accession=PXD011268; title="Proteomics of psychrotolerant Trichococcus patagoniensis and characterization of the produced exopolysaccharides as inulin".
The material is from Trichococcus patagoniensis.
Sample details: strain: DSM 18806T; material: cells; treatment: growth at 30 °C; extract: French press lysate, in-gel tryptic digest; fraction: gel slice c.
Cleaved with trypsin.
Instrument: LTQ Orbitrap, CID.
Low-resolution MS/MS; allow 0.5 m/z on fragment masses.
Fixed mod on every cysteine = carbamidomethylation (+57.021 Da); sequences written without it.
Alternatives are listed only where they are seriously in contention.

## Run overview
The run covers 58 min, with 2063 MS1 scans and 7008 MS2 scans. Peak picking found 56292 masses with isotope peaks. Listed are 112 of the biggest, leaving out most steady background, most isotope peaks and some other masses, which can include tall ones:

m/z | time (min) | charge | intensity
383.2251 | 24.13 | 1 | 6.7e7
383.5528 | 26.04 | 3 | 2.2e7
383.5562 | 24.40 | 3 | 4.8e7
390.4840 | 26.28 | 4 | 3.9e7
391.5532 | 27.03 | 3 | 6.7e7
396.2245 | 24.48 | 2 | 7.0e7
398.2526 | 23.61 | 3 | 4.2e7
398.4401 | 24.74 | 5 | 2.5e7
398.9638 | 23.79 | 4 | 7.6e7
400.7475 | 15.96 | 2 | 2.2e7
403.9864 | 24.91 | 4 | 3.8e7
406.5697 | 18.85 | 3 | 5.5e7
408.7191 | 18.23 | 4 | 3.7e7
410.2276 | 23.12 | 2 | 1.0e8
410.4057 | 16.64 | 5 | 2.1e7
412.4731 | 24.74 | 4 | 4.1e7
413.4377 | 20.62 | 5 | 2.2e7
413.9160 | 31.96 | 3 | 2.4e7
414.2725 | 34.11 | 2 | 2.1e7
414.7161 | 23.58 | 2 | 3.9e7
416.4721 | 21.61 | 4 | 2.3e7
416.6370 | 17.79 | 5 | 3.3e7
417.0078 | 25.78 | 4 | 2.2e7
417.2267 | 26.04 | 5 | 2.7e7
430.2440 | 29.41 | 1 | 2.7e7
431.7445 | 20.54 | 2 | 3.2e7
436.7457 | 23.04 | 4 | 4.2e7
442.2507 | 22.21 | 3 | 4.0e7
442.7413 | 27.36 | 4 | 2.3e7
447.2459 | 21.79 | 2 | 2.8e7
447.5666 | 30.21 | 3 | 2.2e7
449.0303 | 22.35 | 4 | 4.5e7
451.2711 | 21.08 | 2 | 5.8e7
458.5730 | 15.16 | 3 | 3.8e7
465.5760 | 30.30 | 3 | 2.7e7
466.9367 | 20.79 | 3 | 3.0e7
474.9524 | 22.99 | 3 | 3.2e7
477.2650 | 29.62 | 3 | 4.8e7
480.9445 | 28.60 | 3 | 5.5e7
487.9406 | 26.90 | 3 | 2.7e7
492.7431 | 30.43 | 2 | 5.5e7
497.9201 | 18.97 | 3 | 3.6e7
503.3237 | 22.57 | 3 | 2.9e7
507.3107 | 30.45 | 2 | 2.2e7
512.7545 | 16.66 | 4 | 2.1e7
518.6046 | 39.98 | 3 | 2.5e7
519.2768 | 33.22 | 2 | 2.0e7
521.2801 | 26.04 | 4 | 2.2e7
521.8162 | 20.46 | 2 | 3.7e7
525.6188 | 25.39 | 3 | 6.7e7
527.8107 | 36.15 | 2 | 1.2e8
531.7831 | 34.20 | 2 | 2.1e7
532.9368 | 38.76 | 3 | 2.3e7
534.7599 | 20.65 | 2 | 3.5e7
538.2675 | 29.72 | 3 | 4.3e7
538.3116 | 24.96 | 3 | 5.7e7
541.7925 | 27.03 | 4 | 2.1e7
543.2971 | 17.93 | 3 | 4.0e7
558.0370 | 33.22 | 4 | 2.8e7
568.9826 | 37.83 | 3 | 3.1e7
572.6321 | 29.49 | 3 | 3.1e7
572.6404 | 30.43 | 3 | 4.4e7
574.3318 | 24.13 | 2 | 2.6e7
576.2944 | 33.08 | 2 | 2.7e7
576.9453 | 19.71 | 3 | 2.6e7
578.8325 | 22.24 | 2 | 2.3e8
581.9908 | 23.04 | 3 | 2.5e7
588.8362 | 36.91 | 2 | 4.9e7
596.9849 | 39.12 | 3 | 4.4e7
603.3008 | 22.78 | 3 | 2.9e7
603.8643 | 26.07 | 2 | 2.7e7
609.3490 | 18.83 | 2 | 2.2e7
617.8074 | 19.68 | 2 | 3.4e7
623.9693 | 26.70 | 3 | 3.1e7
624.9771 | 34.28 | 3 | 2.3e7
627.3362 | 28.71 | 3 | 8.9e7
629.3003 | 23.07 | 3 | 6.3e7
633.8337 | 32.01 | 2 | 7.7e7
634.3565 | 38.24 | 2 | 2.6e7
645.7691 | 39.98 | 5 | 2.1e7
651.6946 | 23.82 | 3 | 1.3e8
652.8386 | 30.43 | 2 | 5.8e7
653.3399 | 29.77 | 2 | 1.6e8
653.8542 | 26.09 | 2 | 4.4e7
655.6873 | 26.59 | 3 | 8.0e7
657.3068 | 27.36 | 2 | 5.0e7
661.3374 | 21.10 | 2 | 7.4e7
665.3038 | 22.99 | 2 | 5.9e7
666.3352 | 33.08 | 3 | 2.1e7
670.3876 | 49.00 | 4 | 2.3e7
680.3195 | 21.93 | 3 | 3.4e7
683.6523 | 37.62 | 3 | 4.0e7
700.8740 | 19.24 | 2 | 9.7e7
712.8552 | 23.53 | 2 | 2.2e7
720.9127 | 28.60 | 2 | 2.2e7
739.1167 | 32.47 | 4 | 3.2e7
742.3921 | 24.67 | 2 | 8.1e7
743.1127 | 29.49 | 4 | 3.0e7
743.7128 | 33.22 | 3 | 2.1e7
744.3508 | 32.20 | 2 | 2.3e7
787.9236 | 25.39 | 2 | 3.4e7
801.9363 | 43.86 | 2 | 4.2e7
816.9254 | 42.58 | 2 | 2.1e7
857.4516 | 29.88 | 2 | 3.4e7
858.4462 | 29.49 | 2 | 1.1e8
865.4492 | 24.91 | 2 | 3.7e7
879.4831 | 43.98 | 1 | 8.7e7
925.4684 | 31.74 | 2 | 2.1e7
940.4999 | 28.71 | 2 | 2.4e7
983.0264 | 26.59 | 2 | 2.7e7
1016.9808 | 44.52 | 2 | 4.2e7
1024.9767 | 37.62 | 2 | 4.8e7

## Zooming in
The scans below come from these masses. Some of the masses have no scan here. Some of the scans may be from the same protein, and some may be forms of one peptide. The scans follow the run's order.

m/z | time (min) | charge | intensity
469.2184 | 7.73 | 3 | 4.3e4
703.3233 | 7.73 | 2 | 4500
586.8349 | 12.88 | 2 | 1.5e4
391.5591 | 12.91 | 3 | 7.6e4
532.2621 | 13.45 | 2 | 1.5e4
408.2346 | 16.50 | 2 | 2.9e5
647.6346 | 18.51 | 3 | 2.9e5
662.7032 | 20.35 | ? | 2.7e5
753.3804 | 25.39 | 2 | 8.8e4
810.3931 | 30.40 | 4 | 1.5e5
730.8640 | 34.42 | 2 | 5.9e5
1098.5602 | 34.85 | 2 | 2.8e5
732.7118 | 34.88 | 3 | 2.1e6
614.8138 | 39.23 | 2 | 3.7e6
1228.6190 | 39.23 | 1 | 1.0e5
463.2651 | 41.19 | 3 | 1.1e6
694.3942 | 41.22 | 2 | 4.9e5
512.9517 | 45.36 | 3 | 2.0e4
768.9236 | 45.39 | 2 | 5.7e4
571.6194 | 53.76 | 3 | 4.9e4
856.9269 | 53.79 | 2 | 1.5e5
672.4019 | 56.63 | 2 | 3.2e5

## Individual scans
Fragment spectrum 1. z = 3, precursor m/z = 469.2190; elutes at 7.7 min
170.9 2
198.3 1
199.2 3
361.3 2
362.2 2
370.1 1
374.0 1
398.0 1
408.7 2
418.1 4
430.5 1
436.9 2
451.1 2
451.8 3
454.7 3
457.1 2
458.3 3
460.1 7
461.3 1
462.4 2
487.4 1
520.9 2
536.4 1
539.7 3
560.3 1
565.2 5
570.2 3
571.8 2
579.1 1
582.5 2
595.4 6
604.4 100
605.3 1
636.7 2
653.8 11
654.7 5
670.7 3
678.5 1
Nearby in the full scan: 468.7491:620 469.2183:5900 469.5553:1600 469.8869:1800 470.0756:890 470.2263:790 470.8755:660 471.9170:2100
Annotation: 361.3 (y3 +GER) | 539.7 (y9²⁺) | 604.4 (y10²⁺ +E) | 653.8 (y11²⁺ +V) | 199.2 (b2 +VV) | 595.4 (y10-H2O²⁺)
Sequences that fit:
1) VVEEDEKDTGER | 99%

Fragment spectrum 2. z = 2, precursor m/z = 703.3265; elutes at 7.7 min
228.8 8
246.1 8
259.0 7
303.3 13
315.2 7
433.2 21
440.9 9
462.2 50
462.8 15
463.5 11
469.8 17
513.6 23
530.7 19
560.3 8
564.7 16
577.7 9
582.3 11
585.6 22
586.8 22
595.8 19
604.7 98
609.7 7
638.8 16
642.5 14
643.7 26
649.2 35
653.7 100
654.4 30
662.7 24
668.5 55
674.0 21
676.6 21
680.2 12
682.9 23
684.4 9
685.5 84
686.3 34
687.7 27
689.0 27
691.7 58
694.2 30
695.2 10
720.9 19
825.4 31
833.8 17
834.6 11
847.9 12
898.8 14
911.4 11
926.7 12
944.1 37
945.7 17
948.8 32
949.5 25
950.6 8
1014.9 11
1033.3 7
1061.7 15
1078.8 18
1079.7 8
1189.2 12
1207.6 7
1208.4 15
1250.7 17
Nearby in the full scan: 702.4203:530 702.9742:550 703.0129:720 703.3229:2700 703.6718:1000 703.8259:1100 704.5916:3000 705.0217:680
Annotation: 462.2 (y4) | 1207.6 (y10) | 604.7 (y10²⁺) | 653.7 (y11²⁺ +V) | 560.3 (y5-NH3) | 694.2 (parent-H2O²⁺)
Sequences that fit:
1) VVEEDEKDTGER | 99%

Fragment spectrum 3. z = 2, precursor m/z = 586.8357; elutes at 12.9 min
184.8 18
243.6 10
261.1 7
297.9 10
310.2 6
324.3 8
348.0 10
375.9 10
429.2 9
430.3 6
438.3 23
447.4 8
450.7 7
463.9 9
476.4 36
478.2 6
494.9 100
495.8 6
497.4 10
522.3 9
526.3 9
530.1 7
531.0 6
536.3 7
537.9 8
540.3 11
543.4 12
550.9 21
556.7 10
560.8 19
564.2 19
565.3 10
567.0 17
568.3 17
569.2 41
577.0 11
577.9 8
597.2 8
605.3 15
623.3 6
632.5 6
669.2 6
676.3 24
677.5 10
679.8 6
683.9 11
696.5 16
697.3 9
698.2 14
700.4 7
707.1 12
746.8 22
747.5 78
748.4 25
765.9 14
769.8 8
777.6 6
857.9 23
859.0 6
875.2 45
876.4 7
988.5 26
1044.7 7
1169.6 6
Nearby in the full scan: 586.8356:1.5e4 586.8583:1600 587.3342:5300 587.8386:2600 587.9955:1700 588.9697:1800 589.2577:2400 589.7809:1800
Annotation: 261.1 (y3 +GGK) | 348.0 (y4 +S) | 476.4 (y5 +K) | 605.3 (y6 +E) | 676.3 (y7 +A) | 747.5 (y8 +A) | 875.2 (y9 +Q) | 438.3 (y9²⁺) | 988.5 (y10 +I) | 494.9 (y10²⁺) | 297.9 (b3 +AII) | 497.4 (b5 +QA) | 568.3 (b6 +A) | 669.2 (a7) | 677.5 (y7 iso1) | 748.4 (y8 iso1)
Sequences that fit:
1) AIIQAAEKSGGK | 99%

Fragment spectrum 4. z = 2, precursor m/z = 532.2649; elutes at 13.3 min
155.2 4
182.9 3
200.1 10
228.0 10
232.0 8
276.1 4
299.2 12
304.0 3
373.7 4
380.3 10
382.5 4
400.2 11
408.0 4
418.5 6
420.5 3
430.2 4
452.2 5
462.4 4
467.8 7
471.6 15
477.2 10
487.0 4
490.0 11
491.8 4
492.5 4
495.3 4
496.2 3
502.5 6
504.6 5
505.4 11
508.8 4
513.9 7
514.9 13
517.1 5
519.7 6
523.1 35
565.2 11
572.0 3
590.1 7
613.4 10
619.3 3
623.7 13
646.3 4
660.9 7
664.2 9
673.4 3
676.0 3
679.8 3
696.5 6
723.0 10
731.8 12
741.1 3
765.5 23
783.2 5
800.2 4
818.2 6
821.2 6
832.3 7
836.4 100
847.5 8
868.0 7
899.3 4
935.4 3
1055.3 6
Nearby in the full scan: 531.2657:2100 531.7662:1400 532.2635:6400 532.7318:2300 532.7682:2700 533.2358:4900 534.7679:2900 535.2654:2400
Annotation: 232.0 (y2 +GR) | 565.2 (y5 +M(+15.99)GE) | 664.2 (y6 +V) | 765.5 (y7 +T) | 836.4 (y8 +A) | 228.0 (b2 +NI) | 299.2 (b3 +A) | 400.2 (b4 +T) | 832.3 (b8) | 200.1 (a2) | 523.1 (parent-H2O²⁺)
Sequences that fit:
1) NIATVM(+15.99)GEGR | 99%

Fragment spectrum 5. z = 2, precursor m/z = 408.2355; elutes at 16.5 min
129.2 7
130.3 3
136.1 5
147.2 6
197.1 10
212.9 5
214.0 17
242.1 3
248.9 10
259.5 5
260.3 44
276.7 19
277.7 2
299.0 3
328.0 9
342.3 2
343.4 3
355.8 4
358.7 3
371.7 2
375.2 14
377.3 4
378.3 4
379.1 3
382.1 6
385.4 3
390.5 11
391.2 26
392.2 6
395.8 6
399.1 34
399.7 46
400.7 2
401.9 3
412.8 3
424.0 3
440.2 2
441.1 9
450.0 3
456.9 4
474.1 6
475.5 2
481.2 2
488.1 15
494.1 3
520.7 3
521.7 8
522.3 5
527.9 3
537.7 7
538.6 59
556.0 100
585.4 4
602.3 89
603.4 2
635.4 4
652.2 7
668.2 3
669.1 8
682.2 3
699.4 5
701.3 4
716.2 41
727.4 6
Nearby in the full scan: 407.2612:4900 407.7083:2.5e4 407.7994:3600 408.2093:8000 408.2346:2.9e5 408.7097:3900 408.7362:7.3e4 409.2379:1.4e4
Annotation: 260.3 (y2 +LK) | 375.2 (y3 +D) | 488.1 (y4 +I) | 602.3 (y5 +N) | 716.2 (y6 +N) | 214.0 (b2 +VN) | 328.0 (b3 +N) | 441.1 (b4 +I) | 556.0 (b5 +D) | 669.1 (b6 +L) | 197.1 (b2-NH3) | 424.0 (b4-NH3) | 652.2 (b6-NH3) | 399.1 (parent-H2O²⁺) | 603.4 (y5 iso1)
Sequences that fit:
1) VNNIDLK | 99%

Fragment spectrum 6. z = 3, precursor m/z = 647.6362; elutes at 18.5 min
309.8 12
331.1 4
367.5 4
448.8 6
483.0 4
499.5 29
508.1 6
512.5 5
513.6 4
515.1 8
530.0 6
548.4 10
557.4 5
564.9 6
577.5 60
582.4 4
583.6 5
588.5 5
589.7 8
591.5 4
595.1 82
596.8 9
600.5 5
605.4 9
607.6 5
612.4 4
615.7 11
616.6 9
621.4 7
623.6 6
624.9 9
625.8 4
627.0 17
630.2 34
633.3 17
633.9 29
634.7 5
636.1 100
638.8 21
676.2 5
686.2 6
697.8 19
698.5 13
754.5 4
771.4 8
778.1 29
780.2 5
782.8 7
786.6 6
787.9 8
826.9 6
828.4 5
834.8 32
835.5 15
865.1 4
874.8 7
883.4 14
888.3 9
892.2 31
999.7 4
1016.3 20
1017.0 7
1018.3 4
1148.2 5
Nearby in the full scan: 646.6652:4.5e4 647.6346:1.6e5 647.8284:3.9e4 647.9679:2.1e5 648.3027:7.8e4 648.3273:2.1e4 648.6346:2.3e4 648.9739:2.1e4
Annotation: 309.8 (y5²⁺) | 499.5 (y8²⁺ +TYD) | 577.5 (y10²⁺ +GV) | 633.9 (y11²⁺ +L) | 697.8 (y12²⁺ +Q) | 778.1 (y13²⁺ +C) | 834.8 (y14²⁺ +N) | 892.2 (y15²⁺ +N) | 595.1 (y15³⁺) | 624.9 (y11-H2O²⁺) | 771.4 (b7-NH3)
Sequences that fit:
1) GTNNCQLGVTYDERTGR | 99%

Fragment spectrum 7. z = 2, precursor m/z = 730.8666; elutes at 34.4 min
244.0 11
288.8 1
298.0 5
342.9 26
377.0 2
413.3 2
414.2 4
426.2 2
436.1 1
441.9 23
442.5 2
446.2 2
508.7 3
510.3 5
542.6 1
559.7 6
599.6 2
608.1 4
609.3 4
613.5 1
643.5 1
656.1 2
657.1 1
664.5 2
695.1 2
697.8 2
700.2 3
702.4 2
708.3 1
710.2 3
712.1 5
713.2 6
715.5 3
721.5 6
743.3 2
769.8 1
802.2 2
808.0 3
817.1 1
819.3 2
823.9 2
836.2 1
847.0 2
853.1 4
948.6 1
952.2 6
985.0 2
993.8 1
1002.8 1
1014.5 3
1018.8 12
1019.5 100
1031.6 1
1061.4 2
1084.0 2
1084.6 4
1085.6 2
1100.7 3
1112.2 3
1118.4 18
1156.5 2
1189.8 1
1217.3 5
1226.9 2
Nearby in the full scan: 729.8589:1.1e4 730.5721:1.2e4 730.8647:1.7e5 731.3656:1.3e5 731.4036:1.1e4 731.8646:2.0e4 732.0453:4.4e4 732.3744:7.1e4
Annotation: 508.7 (y4) | 608.1 (y5 +V) | 808.0 (y7 +SI) | 1019.5 (y9 +PN) | 1118.4 (y10 +V) | 559.7 (y10²⁺) | 1217.3 (y11 +V) | 244.0 (b2 +GW) | 342.9 (b3 +V) | 441.9 (b4 +V) | 853.1 (b8) | 952.2 (b9 +V) | 1112.2 (b10 +C) | 712.1 (a7) | 721.5 (parent-H2O²⁺)
Sequences that fit:
1) GWVVPNSIVCDSK | 99%

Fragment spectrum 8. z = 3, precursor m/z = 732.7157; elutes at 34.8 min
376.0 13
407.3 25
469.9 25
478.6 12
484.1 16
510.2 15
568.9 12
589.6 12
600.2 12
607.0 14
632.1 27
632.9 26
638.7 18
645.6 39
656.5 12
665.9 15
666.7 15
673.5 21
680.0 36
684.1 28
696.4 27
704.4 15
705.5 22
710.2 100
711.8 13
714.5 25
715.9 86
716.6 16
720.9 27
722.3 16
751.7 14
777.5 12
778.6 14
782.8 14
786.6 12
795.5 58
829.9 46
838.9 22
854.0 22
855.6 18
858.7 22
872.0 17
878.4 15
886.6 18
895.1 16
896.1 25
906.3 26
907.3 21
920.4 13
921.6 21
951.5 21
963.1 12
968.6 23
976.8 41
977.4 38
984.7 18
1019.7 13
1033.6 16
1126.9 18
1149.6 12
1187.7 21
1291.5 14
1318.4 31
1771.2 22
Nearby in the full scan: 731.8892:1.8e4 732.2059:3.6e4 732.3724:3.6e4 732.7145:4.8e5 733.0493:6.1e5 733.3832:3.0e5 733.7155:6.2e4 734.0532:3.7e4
Annotation: 407.3 (y3 +YPK) | 777.5 (y7) | 906.3 (y8 +E) | 1019.7 (y9 +I) | 510.2 (y9²⁺) | 656.5 (b6) | 920.4 (b8 +TY) | 589.6 (b10²⁺ +QE) | 645.6 (b11²⁺ +I) | 710.2 (b12²⁺ +E) | 795.5 (b14²⁺ +GI) | 838.9 (b15²⁺ +S) | 976.8 (b17²⁺ +IY) | 786.6 (b14-H2O²⁺) | 829.9 (b15-H2O²⁺) | 886.6 (b16-H2O²⁺)
Sequences that fit:
1) GLKQNDTYQEIEGISIYPK | 99%

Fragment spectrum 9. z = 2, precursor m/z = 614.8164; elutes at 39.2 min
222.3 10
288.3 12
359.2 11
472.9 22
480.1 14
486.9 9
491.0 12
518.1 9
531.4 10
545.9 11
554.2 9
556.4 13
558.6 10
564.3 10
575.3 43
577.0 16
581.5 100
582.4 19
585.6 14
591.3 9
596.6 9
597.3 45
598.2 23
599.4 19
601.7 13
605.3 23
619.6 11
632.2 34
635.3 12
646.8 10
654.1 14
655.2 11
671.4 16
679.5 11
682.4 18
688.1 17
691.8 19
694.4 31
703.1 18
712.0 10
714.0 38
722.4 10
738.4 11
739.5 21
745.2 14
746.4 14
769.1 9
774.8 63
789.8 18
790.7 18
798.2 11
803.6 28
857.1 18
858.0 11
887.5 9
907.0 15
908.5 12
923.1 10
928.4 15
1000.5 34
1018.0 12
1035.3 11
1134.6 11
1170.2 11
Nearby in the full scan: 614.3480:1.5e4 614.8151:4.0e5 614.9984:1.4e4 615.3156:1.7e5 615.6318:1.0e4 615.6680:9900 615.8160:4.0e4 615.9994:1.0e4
Annotation: 575.3 (y5) | 738.4 (y6 +Y) | 1000.5 (y8 +FD) | 491.0 (b4) | 654.1 (b5 +Y) | 288.3 (y2 or y5²⁺)
Sequences that fit:
1) EVFDYSSLIR | 90%

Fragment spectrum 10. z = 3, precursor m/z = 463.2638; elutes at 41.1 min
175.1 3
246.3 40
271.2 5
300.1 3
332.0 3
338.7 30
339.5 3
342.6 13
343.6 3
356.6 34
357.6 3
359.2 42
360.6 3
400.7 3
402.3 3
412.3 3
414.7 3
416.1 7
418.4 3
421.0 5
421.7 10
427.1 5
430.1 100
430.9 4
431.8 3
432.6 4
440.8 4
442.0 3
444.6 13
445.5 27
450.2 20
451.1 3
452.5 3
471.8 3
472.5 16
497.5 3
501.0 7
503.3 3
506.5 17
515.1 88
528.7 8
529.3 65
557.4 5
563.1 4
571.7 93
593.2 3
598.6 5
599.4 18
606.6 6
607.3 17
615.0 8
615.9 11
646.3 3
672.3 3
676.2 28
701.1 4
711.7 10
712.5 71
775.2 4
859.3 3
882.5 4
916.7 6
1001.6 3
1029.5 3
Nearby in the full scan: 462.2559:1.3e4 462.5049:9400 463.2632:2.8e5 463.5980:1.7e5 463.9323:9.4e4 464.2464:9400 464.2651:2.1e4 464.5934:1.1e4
Annotation: 175.1 (y1 +R) | 246.3 (y2 +A) | 359.2 (y3 +L) | 472.5 (y4 +L) | 529.3 (y5 +G) | 338.7 (y6²⁺ +F) | 271.2 (b2 +NR) | 599.4 (b6) | 712.5 (b7 +L) | 356.6 (b7²⁺) | 430.1 (b8²⁺ +F) | 1029.5 (b10 +GL) | 515.1 (b10²⁺) | 571.7 (b11²⁺ +L) | 607.3 (b12²⁺ +A) | 506.5 (b10-H2O²⁺) | 421.7 (b8-H2O²⁺ or b8-NH3²⁺) | 450.2 (b9-H2O²⁺ or b9-NH3²⁺)
Sequences that fit:
1) NRPSSGLFGLLAR | 99%

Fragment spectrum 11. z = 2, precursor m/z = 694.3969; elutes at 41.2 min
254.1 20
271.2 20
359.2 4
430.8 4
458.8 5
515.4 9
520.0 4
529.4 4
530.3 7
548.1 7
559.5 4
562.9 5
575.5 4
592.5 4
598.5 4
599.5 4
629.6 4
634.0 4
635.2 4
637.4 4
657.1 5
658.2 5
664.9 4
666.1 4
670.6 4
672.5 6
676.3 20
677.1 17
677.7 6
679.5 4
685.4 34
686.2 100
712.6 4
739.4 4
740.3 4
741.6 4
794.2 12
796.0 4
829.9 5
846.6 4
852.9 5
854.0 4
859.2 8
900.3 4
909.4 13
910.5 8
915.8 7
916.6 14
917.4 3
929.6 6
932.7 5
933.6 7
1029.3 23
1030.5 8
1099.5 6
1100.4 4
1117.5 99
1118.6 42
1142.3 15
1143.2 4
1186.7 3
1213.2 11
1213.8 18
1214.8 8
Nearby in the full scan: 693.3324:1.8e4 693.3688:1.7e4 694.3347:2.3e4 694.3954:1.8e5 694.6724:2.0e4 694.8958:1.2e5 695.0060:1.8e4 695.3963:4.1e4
Same neutral mass as scan 10, at another charge and at about the same time. Recurring here: that scan's b2, b10, b10²⁺, y3 and y5.
Annotation: 359.2 (y3 +LAR) | 529.4 (y5 +GL) | 676.3 (y6 +F) | 1117.5 (y11) | 637.4 (y12²⁺ +R) | 271.2 (b2 +NR) | 859.2 (b8) | 1029.3 (b10 +GL) | 515.4 (b10²⁺) | 1142.3 (b11 +L) | 1213.8 (b12 +A) | 1099.5 (y11-H2O) | 254.1 (b2-NH3) | 916.6 (b9 or y9-NH3) | 685.4 (parent-H2O²⁺) | 686.2 (parent-NH3²⁺) | 1030.5 (b10 iso1) | 1118.6 (y11 iso1) | 1143.2 (b11 iso1) | 1214.8 (b12 iso1)
Sequences that fit:
1) NRPSSGLFGLLAR | 99%

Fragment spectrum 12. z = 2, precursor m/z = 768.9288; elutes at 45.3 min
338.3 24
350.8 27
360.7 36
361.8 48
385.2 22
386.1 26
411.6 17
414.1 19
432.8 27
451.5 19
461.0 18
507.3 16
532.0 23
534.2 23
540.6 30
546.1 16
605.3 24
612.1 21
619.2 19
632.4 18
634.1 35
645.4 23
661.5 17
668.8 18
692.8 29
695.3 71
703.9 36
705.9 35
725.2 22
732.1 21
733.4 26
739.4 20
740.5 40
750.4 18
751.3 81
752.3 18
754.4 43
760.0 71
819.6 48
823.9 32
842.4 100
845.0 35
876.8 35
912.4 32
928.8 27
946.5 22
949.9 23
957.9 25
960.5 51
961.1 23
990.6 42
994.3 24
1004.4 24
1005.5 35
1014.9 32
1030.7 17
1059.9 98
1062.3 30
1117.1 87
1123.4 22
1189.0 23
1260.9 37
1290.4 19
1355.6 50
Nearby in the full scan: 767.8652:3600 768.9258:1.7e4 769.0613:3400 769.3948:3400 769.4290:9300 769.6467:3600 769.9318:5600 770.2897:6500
Annotation: 842.4 (y8) | 1005.5 (y9 +Y) | 532.0 (y10²⁺ +G) | 695.3 (b6) | 1004.4 (b9 +PVL) | 760.0 (parent-H2O²⁺)
Sequences that fit:
1) FVDLGYPVLLGTSR | 90%

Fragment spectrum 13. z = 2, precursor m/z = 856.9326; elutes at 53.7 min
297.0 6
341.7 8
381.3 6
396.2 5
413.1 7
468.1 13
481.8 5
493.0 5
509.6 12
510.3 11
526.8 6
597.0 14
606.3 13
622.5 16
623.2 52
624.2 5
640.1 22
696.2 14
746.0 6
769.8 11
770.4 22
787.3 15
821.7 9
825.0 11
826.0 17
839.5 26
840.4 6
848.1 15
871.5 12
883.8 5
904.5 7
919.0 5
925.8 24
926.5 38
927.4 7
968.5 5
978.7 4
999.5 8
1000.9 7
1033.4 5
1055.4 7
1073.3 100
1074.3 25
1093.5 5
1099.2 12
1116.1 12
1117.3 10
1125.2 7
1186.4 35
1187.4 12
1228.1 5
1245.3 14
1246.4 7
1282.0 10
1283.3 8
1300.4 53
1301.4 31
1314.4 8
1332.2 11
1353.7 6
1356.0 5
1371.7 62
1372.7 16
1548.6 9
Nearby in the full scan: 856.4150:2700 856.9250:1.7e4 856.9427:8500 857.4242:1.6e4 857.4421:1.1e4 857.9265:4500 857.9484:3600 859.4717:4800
Annotation: 381.3 (y3 +SFK) | 468.1 (y4 +S) | 597.0 (y5 +E) | 696.2 (y6 +V) | 825.0 (y7 +E) | 926.5 (y8 +T) | 1073.3 (y9 +F) | 1186.4 (y10 +L) | 1300.4 (y11 +N) | 1371.7 (y12 +A) | 821.7 (y15²⁺ +GNV) | 413.1 (b5) | 640.1 (b7 +NL) | 787.3 (b8 +F) | 1245.3 (b12) | 1055.4 (y9-H2O) | 1353.7 (y12-H2O) | 396.2 (b5-NH3) | 623.2 (b7-NH3) | 999.5 (b10-H2O) | 1314.4 (b13-H2O) | 1548.6 (b15-H2O) | 848.1 (parent-H2O²⁺) | 624.2 (b7-NH3 iso1) | 927.4 (y8 iso1) | 1074.3 (y9 iso1) | 1187.4 (y10 iso1) | 1246.4 (b12 iso1) | 1301.4 (y11 iso1) | 1372.7 (y12 iso1)
Sequences that fit:
1) AGNVANLFTEVESSFK | 99%

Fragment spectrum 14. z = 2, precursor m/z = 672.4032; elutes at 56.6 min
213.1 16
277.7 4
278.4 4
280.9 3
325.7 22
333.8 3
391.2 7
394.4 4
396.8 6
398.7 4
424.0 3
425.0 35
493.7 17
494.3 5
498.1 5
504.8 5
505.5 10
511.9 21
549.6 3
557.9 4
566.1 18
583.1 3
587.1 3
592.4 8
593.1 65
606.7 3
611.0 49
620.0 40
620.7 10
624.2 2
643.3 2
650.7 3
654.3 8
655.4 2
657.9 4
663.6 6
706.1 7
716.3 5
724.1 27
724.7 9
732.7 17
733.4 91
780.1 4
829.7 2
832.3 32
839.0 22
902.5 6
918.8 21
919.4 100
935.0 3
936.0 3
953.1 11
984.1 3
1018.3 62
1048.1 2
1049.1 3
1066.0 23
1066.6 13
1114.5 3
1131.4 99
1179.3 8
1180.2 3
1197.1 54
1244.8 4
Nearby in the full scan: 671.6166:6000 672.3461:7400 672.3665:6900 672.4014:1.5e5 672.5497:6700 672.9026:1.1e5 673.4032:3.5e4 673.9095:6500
Annotation: 391.2 (y3 +LMK) | 620.0 (y5 +DN) | 733.4 (y6 +I) | 832.3 (y7 +V) | 919.4 (y8 +S) | 1018.3 (y9 +V) | 1131.4 (y10 +I) | 566.1 (y10²⁺) | 1244.8 (y11 +I) | 213.1 (b2 +VI) | 425.0 (b4 +IV) | 611.0 (b6 +SV) | 1066.6 (b10) | 716.3 (y6-NH3) | 902.5 (y8-NH3) | 1114.5 (y10-NH3) | 494.3 (b5-H2O)
Sequences that fit:
1) VIIVSVIDNLMK | 99%

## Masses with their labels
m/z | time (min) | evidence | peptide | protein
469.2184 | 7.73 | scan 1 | VVEEDEKDTGER | aroB
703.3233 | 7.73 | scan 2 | VVEEDEKDTGER | aroB
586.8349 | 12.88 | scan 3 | AIIQAAEKSGGK | mreB
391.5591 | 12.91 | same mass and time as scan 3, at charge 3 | AIIQAAEKSGGK | mreB
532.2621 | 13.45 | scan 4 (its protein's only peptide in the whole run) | NIATVM(+15.99)GEGR | rsmI (rests on one peptide)
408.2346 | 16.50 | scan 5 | VNNIDLK | Purine operon repressor PurR (A0A2T5IPD0)
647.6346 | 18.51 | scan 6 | GTNNCQLGVTYDERTGR | argC
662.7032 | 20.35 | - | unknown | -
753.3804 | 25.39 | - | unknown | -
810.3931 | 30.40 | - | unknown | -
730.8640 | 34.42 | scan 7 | GWVVPNSIVCDSK | argC
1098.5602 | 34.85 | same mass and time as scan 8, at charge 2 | GLKQNDTYQEIEGISIYPK | Glycosyl transferase-like sugar-binding protein (A0A2T5IQC9)
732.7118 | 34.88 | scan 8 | GLKQNDTYQEIEGISIYPK | Glycosyl transferase-like sugar-binding protein (A0A2T5IQC9)
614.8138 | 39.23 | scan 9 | EVFDYSSLIR | Purine operon repressor PurR (A0A2T5IPD0)
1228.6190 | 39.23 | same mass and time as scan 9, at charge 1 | EVFDYSSLIR | Purine operon repressor PurR (A0A2T5IPD0)
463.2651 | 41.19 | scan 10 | NRPSSGLFGLLAR | mreB
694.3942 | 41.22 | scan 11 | NRPSSGLFGLLAR | mreB
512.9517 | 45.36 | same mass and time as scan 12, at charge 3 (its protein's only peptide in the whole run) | FVDLGYPVLLGTSR | Dihydropteroate synthase (A0A2T5IQY0) (rests on one peptide)
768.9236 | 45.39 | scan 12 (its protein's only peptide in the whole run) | FVDLGYPVLLGTSR | Dihydropteroate synthase (A0A2T5IQY0) (rests on one peptide)
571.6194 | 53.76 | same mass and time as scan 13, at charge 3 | AGNVANLFTEVESSFK | argC
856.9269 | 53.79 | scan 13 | AGNVANLFTEVESSFK | argC
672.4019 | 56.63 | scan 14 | VIIVSVIDNLMK | argC

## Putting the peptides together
- Scans 3, 10 and 11: 2 peptides of Cell shape-determining protein MreB (mreB, A0A2T5IN65). These scans cover residues 112-123 and 327-339 of its 350 residues.
- Scans 5 and 9: 2 peptides of Purine operon repressor PurR (C8U37_10353, A0A2T5IPD0). These scans cover residues 242-258 of its 275 residues.
- Scans 6, 7, 13 and 14: 4 peptides of N-acetyl-gamma-glutamyl-phosphate reductase (argC, A0A2T5IIP9). These scans cover residues 166-178, 187-202 and 289-317 of its 346 residues.